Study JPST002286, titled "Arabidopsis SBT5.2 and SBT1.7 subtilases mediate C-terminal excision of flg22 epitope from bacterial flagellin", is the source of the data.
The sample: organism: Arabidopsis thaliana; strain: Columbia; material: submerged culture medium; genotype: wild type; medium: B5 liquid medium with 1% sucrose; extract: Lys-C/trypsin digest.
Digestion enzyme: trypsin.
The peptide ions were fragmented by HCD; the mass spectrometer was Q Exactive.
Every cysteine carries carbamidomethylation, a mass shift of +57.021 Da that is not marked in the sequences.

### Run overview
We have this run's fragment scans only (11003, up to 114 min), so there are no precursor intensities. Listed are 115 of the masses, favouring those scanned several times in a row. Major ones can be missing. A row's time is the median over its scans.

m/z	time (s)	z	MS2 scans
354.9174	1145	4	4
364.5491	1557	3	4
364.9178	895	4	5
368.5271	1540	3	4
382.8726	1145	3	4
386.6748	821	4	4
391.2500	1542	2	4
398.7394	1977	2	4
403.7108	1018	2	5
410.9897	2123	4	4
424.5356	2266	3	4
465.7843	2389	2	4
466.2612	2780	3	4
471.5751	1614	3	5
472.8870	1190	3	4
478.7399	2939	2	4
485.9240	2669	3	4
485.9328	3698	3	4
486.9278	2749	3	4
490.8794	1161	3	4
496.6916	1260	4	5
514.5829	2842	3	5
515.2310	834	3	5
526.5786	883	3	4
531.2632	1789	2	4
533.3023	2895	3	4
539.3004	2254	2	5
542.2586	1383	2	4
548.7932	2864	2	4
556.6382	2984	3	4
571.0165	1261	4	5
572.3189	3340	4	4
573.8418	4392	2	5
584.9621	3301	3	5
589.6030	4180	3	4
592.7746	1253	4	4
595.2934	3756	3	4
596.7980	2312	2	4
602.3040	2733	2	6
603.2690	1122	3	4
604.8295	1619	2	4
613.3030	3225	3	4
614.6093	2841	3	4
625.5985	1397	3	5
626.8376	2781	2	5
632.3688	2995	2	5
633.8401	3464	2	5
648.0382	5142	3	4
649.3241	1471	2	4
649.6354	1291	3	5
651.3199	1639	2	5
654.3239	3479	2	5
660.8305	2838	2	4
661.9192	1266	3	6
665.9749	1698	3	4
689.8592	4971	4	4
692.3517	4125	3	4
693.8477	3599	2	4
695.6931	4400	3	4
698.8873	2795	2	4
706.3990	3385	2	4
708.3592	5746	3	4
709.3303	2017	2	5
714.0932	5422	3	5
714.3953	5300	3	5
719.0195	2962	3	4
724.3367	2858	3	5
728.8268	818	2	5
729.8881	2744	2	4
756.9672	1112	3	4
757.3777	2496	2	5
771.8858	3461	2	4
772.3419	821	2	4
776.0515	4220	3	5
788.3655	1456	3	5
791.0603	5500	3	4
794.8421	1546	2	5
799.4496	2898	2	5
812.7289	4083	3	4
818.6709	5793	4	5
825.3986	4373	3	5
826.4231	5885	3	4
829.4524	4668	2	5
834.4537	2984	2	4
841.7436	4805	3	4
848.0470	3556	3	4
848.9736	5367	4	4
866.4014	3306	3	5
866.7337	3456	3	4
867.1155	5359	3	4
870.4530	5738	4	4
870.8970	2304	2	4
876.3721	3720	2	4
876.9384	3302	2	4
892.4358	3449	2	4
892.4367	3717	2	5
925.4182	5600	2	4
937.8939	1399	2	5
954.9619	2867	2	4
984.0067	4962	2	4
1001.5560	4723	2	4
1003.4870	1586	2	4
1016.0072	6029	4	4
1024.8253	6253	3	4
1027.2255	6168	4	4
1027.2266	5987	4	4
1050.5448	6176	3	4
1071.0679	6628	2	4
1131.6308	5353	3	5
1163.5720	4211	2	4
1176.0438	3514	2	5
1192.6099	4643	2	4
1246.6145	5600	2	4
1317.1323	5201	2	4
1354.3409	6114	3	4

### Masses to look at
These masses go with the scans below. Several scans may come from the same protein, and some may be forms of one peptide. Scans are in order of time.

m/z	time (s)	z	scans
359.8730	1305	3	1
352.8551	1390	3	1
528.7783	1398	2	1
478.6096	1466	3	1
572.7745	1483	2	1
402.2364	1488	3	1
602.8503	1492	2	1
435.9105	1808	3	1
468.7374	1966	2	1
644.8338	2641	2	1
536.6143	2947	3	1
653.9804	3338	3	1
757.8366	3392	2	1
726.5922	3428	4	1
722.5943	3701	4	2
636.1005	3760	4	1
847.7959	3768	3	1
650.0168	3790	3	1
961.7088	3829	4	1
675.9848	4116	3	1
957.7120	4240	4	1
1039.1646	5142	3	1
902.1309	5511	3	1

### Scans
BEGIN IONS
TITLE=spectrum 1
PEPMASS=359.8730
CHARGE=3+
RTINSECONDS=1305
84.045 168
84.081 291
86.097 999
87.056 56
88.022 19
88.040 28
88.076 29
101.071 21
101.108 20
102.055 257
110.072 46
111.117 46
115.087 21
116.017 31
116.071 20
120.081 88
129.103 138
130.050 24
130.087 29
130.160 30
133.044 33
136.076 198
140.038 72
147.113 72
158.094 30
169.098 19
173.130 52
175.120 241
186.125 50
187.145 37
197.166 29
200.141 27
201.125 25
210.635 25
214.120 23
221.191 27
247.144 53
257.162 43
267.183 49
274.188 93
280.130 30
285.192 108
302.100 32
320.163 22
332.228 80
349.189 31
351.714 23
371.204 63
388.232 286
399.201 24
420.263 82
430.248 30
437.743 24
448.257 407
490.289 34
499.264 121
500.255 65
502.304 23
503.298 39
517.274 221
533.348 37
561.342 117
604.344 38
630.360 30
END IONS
Candidate: KGVYLENVR
Probability: 99%
Other possibilities: none in contention
Source protein: Probable pectinesterase/pectinesterase inhibitor 46 (PME46, Q9FF78, Arabidopsis thaliana)
Annotated peaks:
175.120 → y(1)+
274.188 → y(2)+
388.232 → y(3)+
517.274 → y(4)+
630.360 → y(5)+
186.125 → b(2)+
285.192 → b(3)+
448.257 → b(4)+
561.342 → b(5)+
158.094 → y(1)-NH3+
257.162 → y(2)-NH3+
371.204 → y(3)-NH3+
499.264 → y(4)-H2O+
437.743 → y(7)-H2O++
169.098 → b(2)-NH3+
267.183 → b(3)-H2O+
430.248 → b(4)-H2O+
101.108 → a(1)+
420.263 → a(4)+
533.348 → a(5)+
214.120 → internal NV
320.163 → internal GVY
84.045 → immonium E-H2O
84.081 → immonium K-NH3
86.097 → immonium L/I
87.056 → immonium N
102.055 → immonium E
136.076 → immonium Y

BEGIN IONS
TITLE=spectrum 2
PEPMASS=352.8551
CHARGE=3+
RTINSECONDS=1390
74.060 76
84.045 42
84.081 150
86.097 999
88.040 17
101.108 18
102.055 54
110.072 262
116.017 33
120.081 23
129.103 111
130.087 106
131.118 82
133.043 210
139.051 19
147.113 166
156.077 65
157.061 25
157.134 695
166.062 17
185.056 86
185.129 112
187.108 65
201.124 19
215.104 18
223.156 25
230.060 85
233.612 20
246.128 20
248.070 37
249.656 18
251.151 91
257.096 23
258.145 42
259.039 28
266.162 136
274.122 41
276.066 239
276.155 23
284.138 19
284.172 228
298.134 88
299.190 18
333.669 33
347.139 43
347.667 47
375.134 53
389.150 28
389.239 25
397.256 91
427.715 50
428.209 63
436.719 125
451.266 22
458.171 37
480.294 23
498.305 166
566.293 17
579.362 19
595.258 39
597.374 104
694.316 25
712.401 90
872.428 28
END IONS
Candidate: ALCDVTLHK
Probability: 99%
Other possibilities: none in contention
Source protein: Probable pectinesterase/pectinesterase inhibitor 46 (PME46, Q9FF78, Arabidopsis thaliana)
Annotated peaks:
147.113 → y(1)+
74.060 → y(1)++
284.172 → y(2)+
397.256 → y(3)+
498.305 → y(4)+
249.656 → y(4)++
597.374 → y(5)+
299.190 → y(5)++
712.401 → y(6)+
872.428 → y(7)+
436.719 → y(7)++
185.129 → b(2)+
129.103 → y(1)-H2O+
130.087 → y(1)-NH3+
266.162 → y(2)-H2O+
480.294 → y(4)-H2O+
579.362 → y(5)-H2O+
427.715 → y(7)-H2O++
428.209 → y(7)-NH3++
157.134 → a(2)+
187.108 → internal DV-CO
201.124 → internal VT
215.104 → internal DV
223.156 → internal LH-CO
246.128 → internal LC-CO
248.070 → internal CD-CO
251.151 → internal LH
274.122 → internal LC
276.066 → internal CD
375.134 → internal CDV
389.150 → internal LCD
451.266 → internal VTLH
84.081 → immonium K-NH3
86.097 → immonium L/I
88.040 → immonium D
101.108 → immonium K
110.072 → immonium H
133.043 → immonium C(cam)

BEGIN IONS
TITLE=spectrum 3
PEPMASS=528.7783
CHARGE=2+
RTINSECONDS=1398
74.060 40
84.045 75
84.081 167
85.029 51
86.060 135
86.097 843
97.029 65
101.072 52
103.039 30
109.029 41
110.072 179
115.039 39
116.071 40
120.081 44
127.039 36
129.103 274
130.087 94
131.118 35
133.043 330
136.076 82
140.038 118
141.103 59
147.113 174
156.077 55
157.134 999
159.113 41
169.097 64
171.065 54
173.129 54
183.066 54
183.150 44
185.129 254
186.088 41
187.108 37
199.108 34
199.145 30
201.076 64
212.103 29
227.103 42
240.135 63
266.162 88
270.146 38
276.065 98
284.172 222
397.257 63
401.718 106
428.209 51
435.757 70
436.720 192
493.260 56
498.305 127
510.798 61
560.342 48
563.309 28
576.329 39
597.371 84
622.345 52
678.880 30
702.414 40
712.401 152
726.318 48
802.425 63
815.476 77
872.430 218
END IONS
The same neutral mass as scan 2, in a different charge state and at about the same time. The peaks in common include scan 2's y(1)+, y(2)+, y(3)+, y(4)+, y(5)+, y(6)+, y(7)+ and y(7)++.
Candidate: ALCDVTLHK
Probability: 99%
Other possibilities: none in contention
Source protein: Probable pectinesterase/pectinesterase inhibitor 46 (PME46, Q9FF78, Arabidopsis thaliana)
Annotated peaks:
147.113 → y(1)+
284.172 → y(2)+
397.257 → y(3)+
498.305 → y(4)+
597.371 → y(5)+
712.401 → y(6)+
872.430 → y(7)+
436.720 → y(7)++
493.260 → y(8)++
185.129 → b(2)+
129.103 → y(1)-H2O+
130.087 → y(1)-NH3+
266.162 → y(2)-H2O+
428.209 → y(7)-NH3++
157.134 → a(2)+
276.065 → internal CD
74.060 → immonium T
84.081 → immonium K-NH3
86.097 → immonium L/I
110.072 → immonium H
133.043 → immonium C(cam)

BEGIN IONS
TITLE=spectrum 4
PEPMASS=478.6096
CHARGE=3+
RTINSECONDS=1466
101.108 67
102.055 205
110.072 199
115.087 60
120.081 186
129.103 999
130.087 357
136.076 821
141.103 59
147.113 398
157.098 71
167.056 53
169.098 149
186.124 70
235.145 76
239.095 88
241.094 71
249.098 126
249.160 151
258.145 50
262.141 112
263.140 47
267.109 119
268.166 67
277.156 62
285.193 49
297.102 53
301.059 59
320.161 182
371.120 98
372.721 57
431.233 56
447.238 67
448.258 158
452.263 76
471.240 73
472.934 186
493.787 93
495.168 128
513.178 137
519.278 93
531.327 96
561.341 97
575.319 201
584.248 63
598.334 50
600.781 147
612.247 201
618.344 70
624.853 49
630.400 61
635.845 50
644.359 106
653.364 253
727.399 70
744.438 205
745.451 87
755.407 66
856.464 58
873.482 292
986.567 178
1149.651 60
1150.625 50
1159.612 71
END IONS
Relative to scan 1, the neutral mass is about 356.21 Da heavier. Shared peaks include scan 1's b(2)+, b(3)+, b(4)+ and b(5)+. Shifted by that mass: that scan's y(1)+ to 531.327 (y(4)+ here), y(2)+ to 630.400 (y(5)+ here), y(3)+ to 744.438 (y(6)+ here), y(4)+ to 873.482 (y(7)+ here), y(5)+ to 986.567 (y(8)+ here).
Candidate: KGVYLENVRVEK
Probability: 99%
Other possibilities: none in contention
Source protein: Probable pectinesterase/pectinesterase inhibitor 46 (PME46, Q9FF78, Arabidopsis thaliana)
Annotated peaks:
147.113 → y(1)+
531.327 → y(4)+
630.400 → y(5)+
744.438 → y(6)+
372.721 → y(6)++
873.482 → y(7)+
986.567 → y(8)+
493.787 → y(8)++
575.319 → y(9)++
624.853 → y(10)++
653.364 → y(11)++
186.124 → b(2)+
285.193 → b(3)+
448.258 → b(4)+
561.341 → b(5)+
644.359 → b(11)++
129.103 → y(1)-H2O+
130.087 → y(1)-NH3+
258.145 → y(2)-H2O+
169.098 → b(2)-NH3+
268.166 → b(3)-NH3+
431.233 → b(4)-NH3+
635.845 → b(11)-NH3++
101.108 → a(1)+
472.934 → precursor-NH3+++
157.098 → internal GV
235.145 → internal VY-CO
249.160 → internal YL-CO
263.140 → internal VY
277.156 → internal YL
320.161 → internal GVY
102.055 → immonium E
136.076 → immonium Y

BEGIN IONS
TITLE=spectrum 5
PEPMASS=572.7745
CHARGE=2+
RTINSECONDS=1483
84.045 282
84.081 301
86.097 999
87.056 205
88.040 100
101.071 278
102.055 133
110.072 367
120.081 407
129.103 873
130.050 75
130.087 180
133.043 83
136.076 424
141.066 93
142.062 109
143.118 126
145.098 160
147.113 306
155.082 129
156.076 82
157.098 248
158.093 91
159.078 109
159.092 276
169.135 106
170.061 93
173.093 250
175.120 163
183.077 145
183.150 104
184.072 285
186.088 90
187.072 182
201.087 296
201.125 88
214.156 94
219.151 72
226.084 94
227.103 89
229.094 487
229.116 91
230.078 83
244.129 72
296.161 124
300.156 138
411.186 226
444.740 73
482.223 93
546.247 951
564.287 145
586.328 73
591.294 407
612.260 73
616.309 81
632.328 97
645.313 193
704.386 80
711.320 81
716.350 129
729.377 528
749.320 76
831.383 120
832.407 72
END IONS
Candidate: EALDAVPNCR
Probability: 99%
Other possibilities: none in contention
Source protein: Peroxidase 50 (PER50, Q43731, Arabidopsis thaliana)
Annotated peaks:
175.120 → y(1)+
546.247 → y(4)+
645.313 → y(5)+
716.350 → y(6)+
831.383 → y(7)+
201.087 → b(2)+
158.093 → y(1)-NH3+
183.077 → b(2)-H2O+
296.161 → b(3)-H2O+
411.186 → b(4)-H2O+
482.223 → b(5)-H2O+
102.055 → a(1)+
173.093 → a(2)+
300.156 → internal ALD
84.045 → immonium E-H2O
86.097 → immonium L/I
87.056 → immonium N
88.040 → immonium D
133.043 → immonium C(cam)

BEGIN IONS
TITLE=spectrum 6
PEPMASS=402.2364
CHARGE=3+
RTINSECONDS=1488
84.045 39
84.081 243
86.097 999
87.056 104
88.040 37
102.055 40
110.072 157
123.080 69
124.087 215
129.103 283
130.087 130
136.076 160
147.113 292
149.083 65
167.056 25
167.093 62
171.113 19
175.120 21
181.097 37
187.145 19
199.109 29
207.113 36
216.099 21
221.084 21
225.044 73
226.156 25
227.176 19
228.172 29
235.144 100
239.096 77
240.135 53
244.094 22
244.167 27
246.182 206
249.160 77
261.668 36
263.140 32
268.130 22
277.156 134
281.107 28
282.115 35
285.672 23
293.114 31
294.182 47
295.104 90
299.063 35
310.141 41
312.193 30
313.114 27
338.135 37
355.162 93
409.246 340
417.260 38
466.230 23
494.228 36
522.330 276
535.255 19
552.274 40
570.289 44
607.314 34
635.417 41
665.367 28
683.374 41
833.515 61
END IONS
Candidate: NEKPTIIYVK
Probability: 99%
Other possibilities: none in contention
Source protein: Probable pectinesterase/pectinesterase inhibitor 46 (PME46, Q9FF78, Arabidopsis thaliana)
Annotated peaks:
147.113 → y(1)+
246.182 → y(2)+
409.246 → y(3)+
522.330 → y(4)+
261.668 → y(4)++
635.417 → y(5)+
833.515 → y(7)+
417.260 → y(7)++
244.094 → b(2)+
570.289 → b(5)+
683.374 → b(6)+
129.103 → y(1)-H2O+
130.087 → y(1)-NH3+
228.172 → y(2)-H2O+
355.162 → b(3)-NH3+
552.274 → b(5)-H2O+
665.367 → b(6)-H2O+
87.056 → a(1)+
216.099 → a(2)+
171.113 → internal PT-CO
181.097 → internal PT-H2O
199.109 → internal PT
226.156 → internal KP
227.176 → internal II
235.144 → internal YV-CO
249.160 → internal IY-CO
263.140 → internal YV
277.156 → internal IY
294.182 → internal PTI-H2O
312.193 → internal PTI
84.045 → immonium E-H2O
84.081 → immonium K-NH3
86.097 → immonium L/I
102.055 → immonium E
136.076 → immonium Y

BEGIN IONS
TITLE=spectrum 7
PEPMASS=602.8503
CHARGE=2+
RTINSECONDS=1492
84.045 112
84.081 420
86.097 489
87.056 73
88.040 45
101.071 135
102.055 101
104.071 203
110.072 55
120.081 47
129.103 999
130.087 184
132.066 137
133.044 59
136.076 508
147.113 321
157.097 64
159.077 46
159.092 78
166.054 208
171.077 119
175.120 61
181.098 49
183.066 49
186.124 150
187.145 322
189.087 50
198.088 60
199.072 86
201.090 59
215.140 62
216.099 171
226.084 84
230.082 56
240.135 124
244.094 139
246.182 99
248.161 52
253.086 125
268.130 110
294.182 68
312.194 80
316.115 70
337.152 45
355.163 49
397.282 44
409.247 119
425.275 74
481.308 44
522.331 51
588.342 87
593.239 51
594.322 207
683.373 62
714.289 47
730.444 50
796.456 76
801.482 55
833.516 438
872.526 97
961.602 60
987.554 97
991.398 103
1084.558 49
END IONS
The same neutral mass as scan 6, in a different charge state and at about the same time. Shared peaks include scan 6's b(2)+, b(6)+, y(1)+, y(2)+, y(3)+, y(4)+ and y(7)+.
Candidate: NEKPTIIYVK
Probability: 99%
Other possibilities: none in contention
Source protein: Probable pectinesterase/pectinesterase inhibitor 46 (PME46, Q9FF78, Arabidopsis thaliana)
Annotated peaks:
147.113 → y(1)+
246.182 → y(2)+
409.247 → y(3)+
522.331 → y(4)+
833.516 → y(7)+
961.602 → y(8)+
481.308 → y(8)++
244.094 → b(2)+
683.373 → b(6)+
796.456 → b(7)+
129.103 → y(1)-H2O+
130.087 → y(1)-NH3+
226.084 → b(2)-H2O+
355.163 → b(3)-NH3+
87.056 → a(1)+
216.099 → a(2)+
294.182 → internal PTI-H2O
312.194 → internal PTI
425.275 → internal PTII
588.342 → internal PTIIY
84.045 → immonium E-H2O
84.081 → immonium K-NH3
86.097 → immonium L/I
102.055 → immonium E
136.076 → immonium Y

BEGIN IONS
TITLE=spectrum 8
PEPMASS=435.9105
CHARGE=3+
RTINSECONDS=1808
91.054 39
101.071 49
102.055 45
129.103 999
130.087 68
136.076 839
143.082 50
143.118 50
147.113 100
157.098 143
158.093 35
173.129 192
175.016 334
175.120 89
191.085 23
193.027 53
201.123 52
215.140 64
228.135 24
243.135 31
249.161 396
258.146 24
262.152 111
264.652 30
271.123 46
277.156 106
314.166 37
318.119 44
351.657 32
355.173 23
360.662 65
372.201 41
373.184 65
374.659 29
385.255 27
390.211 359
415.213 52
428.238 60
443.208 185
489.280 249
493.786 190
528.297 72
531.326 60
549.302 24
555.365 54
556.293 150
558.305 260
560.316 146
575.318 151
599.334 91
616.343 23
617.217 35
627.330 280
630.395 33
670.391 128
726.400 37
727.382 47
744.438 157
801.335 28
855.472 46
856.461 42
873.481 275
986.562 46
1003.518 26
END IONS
Against scan 4, the neutral mass is about 128.10 Da lighter. Recurring here: that scan's y(1)+, y(4)+, y(5)+, y(6)+, y(7)+, y(8)+, y(8)++ and y(9)++. Moved by the same mass: scan 4's b(3)+ to 157.098 (b(2)+ here).
Candidate: GVYLENVRVEK
Probability: 99%
Other possibilities: none in contention
Source protein: Probable pectinesterase/pectinesterase inhibitor 46 (PME46, Q9FF78, Arabidopsis thaliana)
Annotated peaks:
147.113 → y(1)+
531.326 → y(4)+
630.395 → y(5)+
744.438 → y(6)+
873.481 → y(7)+
986.562 → y(8)+
493.786 → y(8)++
575.318 → y(9)++
157.098 → b(2)+
130.087 → y(1)-NH3+
258.146 → y(2)-H2O+
855.472 → y(7)-H2O+
856.461 → y(7)-NH3+
428.238 → y(7)-H2O++
616.343 → y(10)-NH3++
129.103 → a(2)+
215.140 → internal LE-CO
243.135 → internal LE
249.161 → internal YL-CO
277.156 → internal YL
102.055 → immonium E
136.076 → immonium Y

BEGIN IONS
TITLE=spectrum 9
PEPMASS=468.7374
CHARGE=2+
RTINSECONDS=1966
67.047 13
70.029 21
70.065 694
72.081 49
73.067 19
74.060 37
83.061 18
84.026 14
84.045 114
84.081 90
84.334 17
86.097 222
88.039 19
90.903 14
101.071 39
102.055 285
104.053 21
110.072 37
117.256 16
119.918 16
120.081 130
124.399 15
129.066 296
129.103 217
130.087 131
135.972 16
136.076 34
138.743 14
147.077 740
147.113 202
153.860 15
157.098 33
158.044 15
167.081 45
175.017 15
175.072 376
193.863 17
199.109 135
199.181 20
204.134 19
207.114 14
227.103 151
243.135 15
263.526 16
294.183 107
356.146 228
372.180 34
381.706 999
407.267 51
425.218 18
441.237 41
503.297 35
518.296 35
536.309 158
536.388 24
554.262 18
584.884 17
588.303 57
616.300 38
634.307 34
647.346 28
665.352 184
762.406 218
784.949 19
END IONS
Candidate: SSPEELFK
Probability: 99%
Other possibilities: none in contention
Source protein: Probable pectinesterase/pectinesterase inhibitor 46 (PME46, Q9FF78, Arabidopsis thaliana)
Annotated peaks:
147.113 → y(1)+
294.183 → y(2)+
407.267 → y(3)+
536.309 → y(4)+
665.352 → y(5)+
762.406 → y(6)+
381.706 → y(6)++
425.218 → y(7)++
175.072 → b(2)+
129.103 → y(1)-H2O+
130.087 → y(1)-NH3+
518.296 → y(4)-H2O+
647.346 → y(5)-H2O+
147.077 → a(2)+
199.109 → internal PE-CO
227.103 → internal PE
243.135 → internal EL
356.146 → internal PEE
372.180 → internal EEL
616.300 → internal PEELF
70.065 → immonium P
84.045 → immonium E-H2O
84.081 → immonium K-NH3
86.097 → immonium L/I
102.055 → immonium E
120.081 → immonium F

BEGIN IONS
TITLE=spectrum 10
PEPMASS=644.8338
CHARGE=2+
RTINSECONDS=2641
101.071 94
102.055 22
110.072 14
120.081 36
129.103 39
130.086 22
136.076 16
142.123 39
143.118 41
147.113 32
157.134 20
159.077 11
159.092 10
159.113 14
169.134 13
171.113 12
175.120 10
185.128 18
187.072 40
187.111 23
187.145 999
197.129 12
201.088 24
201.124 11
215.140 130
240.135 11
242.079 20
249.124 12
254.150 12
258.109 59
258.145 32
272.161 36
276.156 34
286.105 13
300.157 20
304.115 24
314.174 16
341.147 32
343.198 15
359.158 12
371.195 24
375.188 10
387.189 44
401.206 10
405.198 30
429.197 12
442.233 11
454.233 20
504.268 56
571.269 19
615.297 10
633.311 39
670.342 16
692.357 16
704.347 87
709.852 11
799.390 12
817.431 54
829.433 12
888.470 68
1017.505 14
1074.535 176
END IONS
Candidate: TIGEALAEVEEK
Probability: 99%
Other possibilities: none in contention
Source protein: Probable pectinesterase/pectinesterase inhibitor 46 (PME46, Q9FF78, Arabidopsis thaliana)
Annotated peaks:
147.113 → y(1)+
276.156 → y(2)+
405.198 → y(3)+
504.268 → y(4)+
633.311 → y(5)+
704.347 → y(6)+
817.431 → y(7)+
888.470 → y(8)+
1017.505 → y(9)+
1074.535 → y(10)+
215.140 → b(2)+
272.161 → b(3)+
401.206 → b(4)+
129.103 → y(1)-H2O+
130.086 → y(1)-NH3+
258.145 → y(2)-H2O+
387.189 → y(3)-H2O+
615.297 → y(5)-H2O+
197.129 → b(2)-H2O+
254.150 → b(3)-H2O+
454.233 → b(5)-H2O+
187.145 → a(2)+
143.118 → internal IG-CO
157.134 → internal AL-CO
159.077 → internal GE-CO
171.113 → internal IG
185.128 → internal AL
187.072 → internal GE
201.088 → internal EA
258.109 → internal GEA
300.157 → internal IGE
314.174 → internal EAL
371.195 → internal IGEA
429.197 → internal AEVE
102.055 → immonium E

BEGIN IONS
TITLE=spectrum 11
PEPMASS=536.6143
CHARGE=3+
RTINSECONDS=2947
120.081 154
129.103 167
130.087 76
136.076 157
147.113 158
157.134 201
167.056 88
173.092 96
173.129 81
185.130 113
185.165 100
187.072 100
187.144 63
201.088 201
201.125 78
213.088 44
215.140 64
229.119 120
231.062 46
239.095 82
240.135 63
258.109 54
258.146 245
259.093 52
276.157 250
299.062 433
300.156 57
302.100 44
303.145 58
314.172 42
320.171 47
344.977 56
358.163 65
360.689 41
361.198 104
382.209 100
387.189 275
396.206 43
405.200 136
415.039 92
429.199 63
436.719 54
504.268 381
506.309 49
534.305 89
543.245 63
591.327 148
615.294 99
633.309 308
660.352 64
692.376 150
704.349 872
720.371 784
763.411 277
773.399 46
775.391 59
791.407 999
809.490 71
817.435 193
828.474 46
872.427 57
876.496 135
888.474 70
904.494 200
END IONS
Compared with scan 10, this peptide measures about 319.17 Da heavier. The peaks in common include that scan's y(1)+, y(2)+, y(3)+, y(4)+, y(5)+, y(6)+, y(7)+ and y(8)+. Shifted by that mass: that scan's b(2)+ to 534.305 (b(4)+ here), b(3)+ to 591.327 (b(5)+ here), b(4)+ to 720.371 (b(6)+ here).
Candidate: YRTIGEALAEVEEK
Probability: 99%
Other possibilities: none in contention
Source protein: Probable pectinesterase/pectinesterase inhibitor 46 (PME46, Q9FF78, Arabidopsis thaliana)
Annotated peaks:
147.113 → y(1)+
276.157 → y(2)+
405.200 → y(3)+
504.268 → y(4)+
633.309 → y(5)+
704.349 → y(6)+
817.435 → y(7)+
888.474 → y(8)+
320.171 → b(2)+
534.305 → b(4)+
591.327 → b(5)+
720.371 → b(6)+
360.689 → b(6)++
791.407 → b(7)+
396.206 → b(7)++
904.494 → b(8)+
129.103 → y(1)-H2O+
130.087 → y(1)-NH3+
258.146 → y(2)-H2O+
387.189 → y(3)-H2O+
303.145 → b(2)-NH3+
773.399 → b(7)-H2O+
506.309 → a(4)+
692.376 → a(6)+
763.411 → a(7)+
876.496 → a(8)+
157.134 → internal AL-CO
173.092 → internal EA-CO
185.130 → internal AL
187.072 → internal GE
187.144 → internal TI-CO
201.088 → internal EA
201.125 → internal EV-CO
215.140 → internal TI
229.119 → internal EV
258.109 → internal GEA
259.093 → internal EE
300.156 → internal IGE
314.172 → internal EAL
358.163 → internal EVE
429.199 → internal AEVE
136.076 → immonium Y

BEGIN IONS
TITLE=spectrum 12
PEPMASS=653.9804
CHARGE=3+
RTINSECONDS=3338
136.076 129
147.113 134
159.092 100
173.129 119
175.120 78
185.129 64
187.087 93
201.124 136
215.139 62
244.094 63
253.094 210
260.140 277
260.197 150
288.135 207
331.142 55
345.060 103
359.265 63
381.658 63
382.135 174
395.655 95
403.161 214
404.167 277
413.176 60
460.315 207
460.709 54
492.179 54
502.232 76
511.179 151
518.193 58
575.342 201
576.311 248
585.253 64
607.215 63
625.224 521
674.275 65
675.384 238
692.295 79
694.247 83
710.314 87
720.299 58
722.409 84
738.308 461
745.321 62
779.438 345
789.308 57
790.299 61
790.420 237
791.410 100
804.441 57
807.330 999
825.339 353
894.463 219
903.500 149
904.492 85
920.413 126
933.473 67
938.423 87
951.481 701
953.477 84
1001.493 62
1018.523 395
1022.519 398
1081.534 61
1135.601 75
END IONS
Candidate: DHEENLSLAGDGFDTVIK
Probability: 99%
Other possibilities: none in contention
Source protein: Peroxidase 50 (PER50, Q43731, Arabidopsis thaliana)
Annotated peaks:
147.113 → y(1)+
260.197 → y(2)+
359.265 → y(3)+
460.315 → y(4)+
575.342 → y(5)+
722.409 → y(6)+
779.438 → y(7)+
894.463 → y(8)+
951.481 → y(9)+
1022.519 → y(10)+
1135.601 → y(11)+
253.094 → b(2)+
382.135 → b(3)+
511.179 → b(4)+
625.224 → b(5)+
738.308 → b(6)+
825.339 → b(7)+
413.176 → b(7)++
938.423 → b(8)+
933.473 → y(9)-H2O+
607.215 → b(5)-H2O+
720.299 → b(6)-H2O+
807.330 → b(7)-H2O+
404.167 → b(7)-H2O++
920.413 → b(8)-H2O+
460.709 → b(8)-H2O++
710.314 → a(6)+
173.129 → internal LS-CO
185.129 → internal LA
201.124 → internal LS
244.094 → internal EN

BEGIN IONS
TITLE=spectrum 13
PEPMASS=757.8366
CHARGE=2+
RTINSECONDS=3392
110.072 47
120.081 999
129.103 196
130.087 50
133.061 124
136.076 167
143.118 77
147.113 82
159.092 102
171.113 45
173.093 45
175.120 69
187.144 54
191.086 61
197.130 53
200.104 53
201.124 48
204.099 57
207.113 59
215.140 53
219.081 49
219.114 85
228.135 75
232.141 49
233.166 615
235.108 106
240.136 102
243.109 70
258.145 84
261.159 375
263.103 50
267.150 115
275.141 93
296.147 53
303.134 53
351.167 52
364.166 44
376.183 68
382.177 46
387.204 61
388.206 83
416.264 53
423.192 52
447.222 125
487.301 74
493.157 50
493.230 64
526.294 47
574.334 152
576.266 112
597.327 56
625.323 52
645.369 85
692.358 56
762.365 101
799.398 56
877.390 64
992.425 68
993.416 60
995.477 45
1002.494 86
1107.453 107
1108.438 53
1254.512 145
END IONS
Candidate: LFFDDDSVEADNK
Probability: 99%
Other possibilities: none in contention
Source protein: Acid beta-fructofuranosidase 3, vacuolar (BFRUCT3, Q43348, Arabidopsis thaliana)
Annotated peaks:
147.113 → y(1)+
376.183 → y(3)+
447.222 → y(4)+
576.266 → y(5)+
762.365 → y(7)+
877.390 → y(8)+
992.425 → y(9)+
1107.453 → y(10)+
261.159 → b(2)+
1254.512 → b(11)+
129.103 → y(1)-H2O+
130.087 → y(1)-NH3+
233.166 → a(2)+
235.108 → internal FD-CO
263.103 → internal FD
493.157 → internal FDDD
120.081 → immonium F

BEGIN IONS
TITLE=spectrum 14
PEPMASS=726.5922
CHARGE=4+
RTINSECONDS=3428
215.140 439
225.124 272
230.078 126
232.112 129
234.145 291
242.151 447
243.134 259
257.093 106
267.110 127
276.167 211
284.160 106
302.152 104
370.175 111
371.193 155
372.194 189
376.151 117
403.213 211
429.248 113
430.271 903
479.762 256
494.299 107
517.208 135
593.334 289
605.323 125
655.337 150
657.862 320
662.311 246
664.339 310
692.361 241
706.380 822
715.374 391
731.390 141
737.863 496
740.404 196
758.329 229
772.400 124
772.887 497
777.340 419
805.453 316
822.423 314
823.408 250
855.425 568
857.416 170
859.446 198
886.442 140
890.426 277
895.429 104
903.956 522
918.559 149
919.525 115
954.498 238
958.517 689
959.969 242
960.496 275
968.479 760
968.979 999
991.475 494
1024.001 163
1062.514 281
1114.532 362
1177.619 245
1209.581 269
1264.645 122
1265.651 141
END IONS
Candidate: HETLLHQVPNTGM(ox)WECVDFYPVSK
Probability: 99%
Other possibilities: none in contention
Source protein: Acid beta-fructofuranosidase 3, vacuolar (BFRUCT3, Q43348, Arabidopsis thaliana)
Annotated peaks:
234.145 → y(2)+
430.271 → y(4)+
593.334 → y(5)+
740.404 → y(6)+
855.425 → y(7)+
954.498 → y(8)+
1114.532 → y(9)+
267.110 → b(2)+
731.390 → b(6)+
859.446 → b(7)+
958.517 → b(8)+
479.762 → b(8)++
664.339 → b(12)++
737.863 → b(13)++
895.429 → b(15)++
655.337 → b(12)-H2O++
284.160 → internal PVS
370.175 → internal PNTG
517.208 → internal PNTGM(ox)
Probably co-isolated: WSDGSIVPDYLAK, charge 2, m/z 725.86; its peaks: y(4)+ 494.299, y(6)+ 706.380, y(7)+ 805.453, y(11)+ 1177.619, y(12)+ 1264.645

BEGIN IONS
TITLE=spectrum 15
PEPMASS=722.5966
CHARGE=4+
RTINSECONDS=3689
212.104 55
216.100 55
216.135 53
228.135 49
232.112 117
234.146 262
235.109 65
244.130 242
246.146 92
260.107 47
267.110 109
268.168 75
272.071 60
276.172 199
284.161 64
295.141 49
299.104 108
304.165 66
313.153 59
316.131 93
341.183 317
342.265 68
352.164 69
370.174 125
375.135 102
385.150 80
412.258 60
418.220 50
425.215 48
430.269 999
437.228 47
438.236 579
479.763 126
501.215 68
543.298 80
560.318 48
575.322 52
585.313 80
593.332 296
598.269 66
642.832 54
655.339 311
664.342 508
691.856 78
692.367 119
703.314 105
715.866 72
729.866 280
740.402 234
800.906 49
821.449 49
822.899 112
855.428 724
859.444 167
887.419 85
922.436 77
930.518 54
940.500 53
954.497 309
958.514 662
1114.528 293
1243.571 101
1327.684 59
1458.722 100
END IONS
Relative to scan 14, the neutral mass is about 15.98 Da lighter. The peaks in common include scan 14's b(12)++, y(2)+, y(4)+, y(5)+, y(6)+, y(7)+, y(8)+ and y(9)+. Moved by the same mass, divided by the ion's charge: scan 14's b(13)++ to 729.866, b(15)++ to 887.419.
Candidate: HETLLHQVPNTGMWECVDFYPVSK
Probability: 99%
Other possibilities: none in contention
Source protein: Acid beta-fructofuranosidase 3, vacuolar (BFRUCT3, Q43348, Arabidopsis thaliana)
Annotated peaks:
234.146 → y(2)+
430.269 → y(4)+
593.332 → y(5)+
740.402 → y(6)+
855.428 → y(7)+
954.497 → y(8)+
1114.528 → y(9)+
1243.571 → y(10)+
267.110 → b(2)+
859.444 → b(7)+
958.514 → b(8)+
479.763 → b(8)++
585.313 → b(10)++
1327.684 → b(12)+
664.342 → b(12)++
1458.722 → b(13)+
729.866 → b(13)++
822.899 → b(14)++
887.419 → b(15)++
216.135 → y(2)-H2O+
412.258 → y(4)-H2O+
575.322 → y(5)-H2O+
940.500 → b(8)-H2O+
655.339 → b(12)-H2O++
930.518 → a(8)+
212.104 → internal PN
216.100 → internal NT
228.135 → internal QV
232.112 → internal CV-CO
260.107 → internal CV
284.161 → internal PVS
295.141 → internal PNT-H2O
313.153 → internal PNT
316.131 → internal WE
370.174 → internal PNTG
375.135 → internal CVD
501.215 → internal PNTGM

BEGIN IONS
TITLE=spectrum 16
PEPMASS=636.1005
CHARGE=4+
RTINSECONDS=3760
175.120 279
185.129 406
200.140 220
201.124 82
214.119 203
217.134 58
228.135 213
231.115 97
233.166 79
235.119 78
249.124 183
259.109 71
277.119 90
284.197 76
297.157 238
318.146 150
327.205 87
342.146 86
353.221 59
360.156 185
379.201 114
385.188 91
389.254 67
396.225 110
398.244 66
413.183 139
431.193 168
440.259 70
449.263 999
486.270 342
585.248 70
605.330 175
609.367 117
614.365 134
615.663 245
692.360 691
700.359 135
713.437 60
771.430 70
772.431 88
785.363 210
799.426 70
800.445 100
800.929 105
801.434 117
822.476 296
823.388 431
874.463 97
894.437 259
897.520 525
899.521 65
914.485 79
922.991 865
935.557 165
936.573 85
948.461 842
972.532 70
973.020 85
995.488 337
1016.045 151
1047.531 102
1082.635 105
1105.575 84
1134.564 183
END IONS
Candidate: ALVNLSVPFSFRPTDPSVKPVDR
Probability: 99%
Other possibilities: none in contention
Source protein: soluble epoxide hydrolase (AT9943_LOCUS7772, A0A7G2EFD3, Arabidopsis thaliana)
Annotated peaks:
175.120 → y(1)+
486.270 → y(4)+
614.365 → y(5)+
713.437 → y(6)+
897.520 → y(8)+
449.263 → y(8)++
800.929 → y(14)++
874.463 → y(15)++
922.991 → y(16)++
615.663 → y(16)+++
972.532 → y(17)++
1016.045 → y(18)++
185.129 → b(2)+
284.197 → b(3)+
398.244 → b(4)+
440.259 → y(8)-H2O++
914.485 → y(16)-NH3++
327.205 → internal LVN
801.434 → y(14)++ isotope

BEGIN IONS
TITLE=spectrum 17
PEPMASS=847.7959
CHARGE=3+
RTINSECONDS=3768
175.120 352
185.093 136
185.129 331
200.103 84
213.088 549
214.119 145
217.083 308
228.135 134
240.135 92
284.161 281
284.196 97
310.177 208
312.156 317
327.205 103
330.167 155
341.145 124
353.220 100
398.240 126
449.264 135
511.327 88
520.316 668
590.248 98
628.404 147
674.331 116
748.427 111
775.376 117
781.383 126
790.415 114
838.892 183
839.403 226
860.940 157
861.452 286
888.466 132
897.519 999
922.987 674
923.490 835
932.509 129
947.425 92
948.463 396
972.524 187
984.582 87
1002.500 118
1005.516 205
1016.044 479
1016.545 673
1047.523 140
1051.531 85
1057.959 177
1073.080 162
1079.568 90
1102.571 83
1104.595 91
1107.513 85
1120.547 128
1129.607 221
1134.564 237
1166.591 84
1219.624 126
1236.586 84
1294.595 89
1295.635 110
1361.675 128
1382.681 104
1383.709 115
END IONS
The same neutral mass as scan 16, at another charge and at about the same time. Shared peaks include scan 16's b(3)+, b(4)+, y(1)+, y(8)+, y(8)++, y(16)++, y(17)++ and y(18)++.
Candidate: ALVNLSVPFSFRPTDPSVKPVDR
Probability: 90%
Other possibilities: none in contention
Source protein: soluble epoxide hydrolase (AT9943_LOCUS7772, A0A7G2EFD3, Arabidopsis thaliana)
Annotated peaks:
175.120 → y(1)+
897.519 → y(8)+
449.264 → y(8)++
922.987 → y(16)++
972.524 → y(17)++
1016.044 → y(18)++
1129.607 → y(20)++
185.129 → b(2)+
284.196 → b(3)+
398.240 → b(4)+
511.327 → b(5)+
284.161 → internal SVP
312.156 → internal PVD
327.205 → internal LVN
923.490 → y(16)++ isotope
1016.545 → y(18)++ isotope

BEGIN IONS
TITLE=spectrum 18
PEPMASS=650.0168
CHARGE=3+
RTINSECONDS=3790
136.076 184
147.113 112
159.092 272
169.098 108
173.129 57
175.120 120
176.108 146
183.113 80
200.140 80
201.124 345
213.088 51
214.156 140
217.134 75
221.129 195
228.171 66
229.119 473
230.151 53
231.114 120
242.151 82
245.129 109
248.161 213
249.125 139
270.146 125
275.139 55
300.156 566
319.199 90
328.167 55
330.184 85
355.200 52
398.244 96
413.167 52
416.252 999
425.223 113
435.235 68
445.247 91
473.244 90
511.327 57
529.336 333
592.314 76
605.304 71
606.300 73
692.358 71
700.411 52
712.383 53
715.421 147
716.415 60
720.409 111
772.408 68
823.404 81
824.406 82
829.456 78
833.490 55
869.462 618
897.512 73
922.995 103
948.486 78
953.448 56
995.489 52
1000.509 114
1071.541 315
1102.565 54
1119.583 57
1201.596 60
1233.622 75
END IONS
Candidate: FTVKPFIDGNNWLPATK
Probability: 99%
Other possibilities: none in contention
Source protein: Probable pectinesterase/pectinesterase inhibitor 46 (PME46, Q9FF78, Arabidopsis thaliana)
Annotated peaks:
147.113 → y(1)+
248.161 → y(2)+
319.199 → y(3)+
416.252 → y(4)+
529.336 → y(5)+
715.421 → y(6)+
829.456 → y(7)+
249.125 → b(2)+
720.409 → b(6)+
833.490 → b(7)+
1119.583 → b(10)+
1233.622 → b(11)+
230.151 → y(2)-H2O+
398.244 → y(4)-H2O+
511.327 → y(5)-H2O+
231.114 → b(2)-H2O+
330.184 → b(3)-H2O+
1102.565 → b(10)-NH3+
221.129 → a(2)+
270.146 → internal PAT
473.244 → internal PFID
159.092 → immonium W

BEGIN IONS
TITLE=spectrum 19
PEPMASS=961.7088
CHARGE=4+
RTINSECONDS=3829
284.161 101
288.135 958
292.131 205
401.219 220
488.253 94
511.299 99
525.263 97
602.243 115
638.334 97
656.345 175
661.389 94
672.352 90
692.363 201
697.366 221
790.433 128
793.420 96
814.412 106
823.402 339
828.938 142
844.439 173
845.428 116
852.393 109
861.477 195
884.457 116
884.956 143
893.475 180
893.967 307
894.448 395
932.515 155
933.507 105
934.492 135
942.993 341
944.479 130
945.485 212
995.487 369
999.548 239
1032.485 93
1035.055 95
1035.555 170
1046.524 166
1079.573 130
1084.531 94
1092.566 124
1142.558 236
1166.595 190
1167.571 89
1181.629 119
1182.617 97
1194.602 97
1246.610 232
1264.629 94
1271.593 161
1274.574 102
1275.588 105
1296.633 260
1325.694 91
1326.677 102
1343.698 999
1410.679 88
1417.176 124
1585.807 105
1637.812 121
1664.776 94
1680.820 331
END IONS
Candidate: TWLSSVGTYQETCM(ox)DALVEANKPSLTTFGENHLK
Probability: 99%
Other possibilities: none in contention
Source protein: Probable pectinesterase/pectinesterase inhibitor 46 (PME46, Q9FF78, Arabidopsis thaliana)
Annotated peaks:
511.299 → y(4)+
697.366 → y(6)+
844.439 → y(7)+
945.485 → y(8)+
1046.524 → y(9)+
1343.698 → y(12)+
672.352 → y(12)++
1585.807 → y(14)+
793.420 → y(14)++
828.938 → y(15)++
893.475 → y(16)++
942.993 → y(17)++
999.548 → y(18)++
1035.055 → y(19)++
1092.566 → y(20)++
1296.633 → y(23)++
288.135 → b(2)+
401.219 → b(3)+
488.253 → b(4)+
995.487 → b(9)+
1325.694 → y(12)-H2O+
1326.677 → y(12)-NH3+
884.457 → y(16)-H2O++
884.956 → y(16)-NH3++
934.492 → y(17)-NH3++
1264.629 → y(23)-CH4SO++
656.345 → b(6)-H2O+
814.412 → b(8)-H2O+
292.131 → internal YQ
1035.555 → y(19)++ isotope

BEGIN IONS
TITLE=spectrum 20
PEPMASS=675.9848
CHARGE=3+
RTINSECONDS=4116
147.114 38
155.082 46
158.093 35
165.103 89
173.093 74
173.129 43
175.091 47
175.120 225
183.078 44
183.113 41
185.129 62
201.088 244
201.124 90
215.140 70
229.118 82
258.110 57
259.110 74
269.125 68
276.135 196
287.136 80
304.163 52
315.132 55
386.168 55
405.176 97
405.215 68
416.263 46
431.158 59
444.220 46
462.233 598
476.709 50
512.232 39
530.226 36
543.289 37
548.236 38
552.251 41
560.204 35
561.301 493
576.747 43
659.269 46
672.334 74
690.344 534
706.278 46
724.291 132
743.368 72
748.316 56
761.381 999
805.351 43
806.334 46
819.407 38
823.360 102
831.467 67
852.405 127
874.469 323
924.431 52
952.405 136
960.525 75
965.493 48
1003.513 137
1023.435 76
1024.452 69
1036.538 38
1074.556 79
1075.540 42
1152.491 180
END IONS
Candidate: FQEFGDVEAEIAEVGTER
Probability: 99%
Other possibilities: none in contention
Source protein: soluble epoxide hydrolase (AT9943_LOCUS7772, A0A7G2EFD3, Arabidopsis thaliana)
Annotated peaks:
175.120 → y(1)+
304.163 → y(2)+
405.215 → y(3)+
462.233 → y(4)+
561.301 → y(5)+
690.344 → y(6)+
761.381 → y(7)+
874.469 → y(8)+
1003.513 → y(9)+
1074.556 → y(10)+
276.135 → b(2)+
405.176 → b(3)+
552.251 → b(4)+
724.291 → b(6)+
823.360 → b(7)+
952.405 → b(8)+
1023.435 → b(9)+
1152.491 → b(10)+
158.093 → y(1)-NH3+
287.136 → y(2)-NH3+
444.220 → y(4)-H2O+
543.289 → y(5)-H2O+
672.334 → y(6)-H2O+
743.368 → y(7)-H2O+
259.110 → b(2)-NH3+
706.278 → b(6)-H2O+
805.351 → b(7)-H2O+
806.334 → b(7)-NH3+
173.093 → internal EA-CO
183.078 → internal EA-H2O
185.129 → internal IA
201.088 → internal EA
201.124 → internal VE-CO
229.118 → internal VE
258.110 → internal QE

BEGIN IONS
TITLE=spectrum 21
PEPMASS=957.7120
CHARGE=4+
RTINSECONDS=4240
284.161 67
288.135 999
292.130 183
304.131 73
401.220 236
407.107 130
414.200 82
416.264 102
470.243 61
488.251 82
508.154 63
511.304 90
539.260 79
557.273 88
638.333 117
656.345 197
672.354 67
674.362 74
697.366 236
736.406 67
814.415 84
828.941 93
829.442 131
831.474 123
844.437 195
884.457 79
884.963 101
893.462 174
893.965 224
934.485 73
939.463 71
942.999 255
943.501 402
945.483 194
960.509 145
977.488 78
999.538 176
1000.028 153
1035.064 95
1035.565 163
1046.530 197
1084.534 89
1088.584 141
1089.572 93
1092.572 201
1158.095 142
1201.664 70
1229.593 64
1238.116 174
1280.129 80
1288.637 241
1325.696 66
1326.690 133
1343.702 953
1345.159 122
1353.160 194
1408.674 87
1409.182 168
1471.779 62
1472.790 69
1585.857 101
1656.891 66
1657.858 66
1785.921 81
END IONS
Relative to scan 19, this peptide measures about 15.99 Da lighter. Shared peaks include that scan's y(12)+, y(12)++, y(15)++, y(16)++, y(17)++, y(18)++, y(19)++ and y(20)++. Moved by the same mass, divided by the ion's charge: that scan's y(23)++ to 1288.637.
Candidate: TWLSSVGTYQETCMDALVEANKPSLTTFGENHLK
Probability: 99%
Other possibilities: none in contention
Source protein: Probable pectinesterase/pectinesterase inhibitor 46 (PME46, Q9FF78, Arabidopsis thaliana)
Annotated peaks:
511.304 → y(4)+
697.366 → y(6)+
844.437 → y(7)+
945.483 → y(8)+
1046.530 → y(9)+
1343.702 → y(12)+
672.354 → y(12)++
1471.779 → y(13)+
736.406 → y(13)++
1585.857 → y(14)+
1656.891 → y(15)+
828.941 → y(15)++
1785.921 → y(16)+
893.462 → y(16)++
942.999 → y(17)++
999.538 → y(18)++
1035.064 → y(19)++
1092.572 → y(20)++
1158.095 → y(21)++
1238.116 → y(22)++
1288.637 → y(23)++
1353.160 → y(24)++
288.135 → b(2)+
401.220 → b(3)+
488.251 → b(4)+
674.362 → b(6)+
1325.696 → y(12)-H2O+
1326.690 → y(12)-NH3+
884.457 → y(16)-H2O++
884.963 → y(16)-NH3++
934.485 → y(17)-NH3++
1280.129 → y(23)-NH3++
1408.674 → y(25)-NH3++
470.243 → b(4)-H2O+
557.273 → b(5)-H2O+
656.345 → b(6)-H2O+
814.415 → b(8)-H2O+
977.488 → b(9)-H2O+
292.130 → internal YQ
407.107 → internal CMD
414.200 → internal VEAN
508.154 → internal TCMD
829.442 → y(15)++ isotope
893.965 → y(16)++ isotope
943.501 → y(17)++ isotope
1035.565 → y(19)++ isotope
1409.182 → y(25)-NH3++ isotope
1472.790 → y(13)+ isotope

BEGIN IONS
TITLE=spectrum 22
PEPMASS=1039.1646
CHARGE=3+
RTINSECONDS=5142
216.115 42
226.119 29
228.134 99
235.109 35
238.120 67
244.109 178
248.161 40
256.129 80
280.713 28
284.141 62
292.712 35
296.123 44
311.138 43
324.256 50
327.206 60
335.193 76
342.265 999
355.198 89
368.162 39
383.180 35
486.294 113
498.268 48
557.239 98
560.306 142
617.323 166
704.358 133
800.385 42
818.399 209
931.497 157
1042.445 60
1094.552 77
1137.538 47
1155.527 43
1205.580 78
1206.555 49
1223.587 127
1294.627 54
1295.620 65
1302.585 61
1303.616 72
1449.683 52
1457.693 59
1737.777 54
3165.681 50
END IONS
Candidate: GWLPWTGDTAPDTIFYAEYLNSGPGASTK
Probability: 90%
Other possibilities: none in contention
Source protein: Probable pectinesterase/pectinesterase inhibitor 46 (PME46, Q9FF78, Arabidopsis thaliana)
Annotated peaks:
248.161 → y(2)+
335.193 → y(3)+
560.306 → y(6)+
617.323 → y(7)+
704.358 → y(8)+
818.399 → y(9)+
1094.552 → y(11)+
1223.587 → y(12)+
1294.627 → y(13)+
1457.693 → y(14)+
244.109 → b(2)+
800.385 → y(9)-H2O+
1205.580 → y(12)-H2O+
1206.555 → y(12)-NH3+
216.115 → a(2)+
226.119 → internal PGA
557.239 → internal PWTGD
1295.620 → y(13)+ isotope

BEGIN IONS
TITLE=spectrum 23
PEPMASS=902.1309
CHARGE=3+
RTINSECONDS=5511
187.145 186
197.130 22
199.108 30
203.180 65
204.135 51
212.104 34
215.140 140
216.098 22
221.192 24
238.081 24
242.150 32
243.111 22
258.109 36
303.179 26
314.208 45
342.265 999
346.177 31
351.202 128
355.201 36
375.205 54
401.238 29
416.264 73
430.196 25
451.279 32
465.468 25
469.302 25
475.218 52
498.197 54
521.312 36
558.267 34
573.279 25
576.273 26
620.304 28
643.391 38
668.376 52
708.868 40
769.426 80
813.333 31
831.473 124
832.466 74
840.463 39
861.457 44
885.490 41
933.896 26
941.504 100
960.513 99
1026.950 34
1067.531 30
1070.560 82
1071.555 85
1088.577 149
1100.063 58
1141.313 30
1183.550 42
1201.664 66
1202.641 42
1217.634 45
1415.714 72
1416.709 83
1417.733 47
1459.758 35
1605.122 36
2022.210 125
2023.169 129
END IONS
Candidate: TIVSAGLNFIDGTPTFETATFAVFGK
Probability: 99%
Other possibilities: none in contention
Source protein: Probable pectinesterase/pectinesterase inhibitor 46 (PME46, Q9FF78, Arabidopsis thaliana)
Annotated peaks:
204.135 → y(2)+
351.202 → y(3)+
521.312 → y(5)+
668.376 → y(6)+
769.426 → y(7)+
840.463 → y(8)+
941.504 → y(9)+
1070.560 → y(10)+
1217.634 → y(11)+
1415.714 → y(13)+
215.140 → b(2)+
314.208 → b(3)+
401.238 → b(4)+
197.130 → b(2)-H2O+
885.490 → b(9)-H2O+
187.145 → a(2)+
216.098 → internal SAG
242.150 → internal AGL
346.177 → internal PTF
375.205 → internal LNF
475.218 → internal PTFE
1071.555 → y(10)+ isotope
1416.709 → y(13)+ isotope

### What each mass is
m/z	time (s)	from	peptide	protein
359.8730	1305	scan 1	KGVYLENVR	PME46
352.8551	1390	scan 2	ALCDVTLHK	PME46
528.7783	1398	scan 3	ALCDVTLHK	PME46
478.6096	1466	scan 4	KGVYLENVRVEK	PME46
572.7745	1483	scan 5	EALDAVPNCR	PER50
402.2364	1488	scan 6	NEKPTIIYVK	PME46
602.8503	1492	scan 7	NEKPTIIYVK	PME46
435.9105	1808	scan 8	GVYLENVRVEK	PME46
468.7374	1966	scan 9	SSPEELFK	PME46
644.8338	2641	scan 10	TIGEALAEVEEK	PME46
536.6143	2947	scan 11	YRTIGEALAEVEEK	PME46
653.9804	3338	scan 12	DHEENLSLAGDGFDTVIK	PER50
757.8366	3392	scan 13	LFFDDDSVEADNK	BFRUCT3
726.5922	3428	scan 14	HETLLHQVPNTGM(ox)WECVDFYPVSK	BFRUCT3
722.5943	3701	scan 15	HETLLHQVPNTGMWECVDFYPVSK	BFRUCT3
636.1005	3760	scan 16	ALVNLSVPFSFRPTDPSVKPVDR	soluble epoxide hydrolase (A0A7G2EFD3)
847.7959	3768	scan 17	ALVNLSVPFSFRPTDPSVKPVDR	soluble epoxide hydrolase (A0A7G2EFD3)
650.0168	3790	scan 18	FTVKPFIDGNNWLPATK	PME46
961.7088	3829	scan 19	TWLSSVGTYQETCM(ox)DALVEANKPSLTTFGENHLK	PME46
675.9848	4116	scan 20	FQEFGDVEAEIAEVGTER	soluble epoxide hydrolase (A0A7G2EFD3)
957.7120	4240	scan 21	TWLSSVGTYQETCMDALVEANKPSLTTFGENHLK	PME46
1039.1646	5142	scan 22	GWLPWTGDTAPDTIFYAEYLNSGPGASTK	PME46
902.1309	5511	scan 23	TIVSAGLNFIDGTPTFETATFAVFGK	PME46

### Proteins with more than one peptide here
- Scans 1, 2, 3, 4, 6, 7, 8, 9, 10, 11, 18, 19, 21, 22 and 23: 12 peptides of Probable pectinesterase/pectinesterase inhibitor 46 (PME46, Q9FF78, Arabidopsis thaliana). These scans cover residues 70-78, 94-101, 162-195, 268-303, 318-343, 493-521 and 541-557 of its 564 residues.
- Scans 5 and 12: 2 peptides of Peroxidase 50 (PER50, Q43731, Arabidopsis thaliana). These scans cover residues 91-108 and 111-120 of its 329 residues.
- Scans 13, 14 and 15: 2 peptides of Acid beta-fructofuranosidase 3, vacuolar (BFRUCT3, Q43348, Arabidopsis thaliana). These scans cover residues 284-307 and 479-491 of its 648 residues.
- Scans 16, 17 and 20: 2 peptides of soluble epoxide hydrolase (AT9943_LOCUS7772, A0A7G2EFD3, Arabidopsis thaliana). These scans cover residues 122-144 and 158-175 of its 321 residues.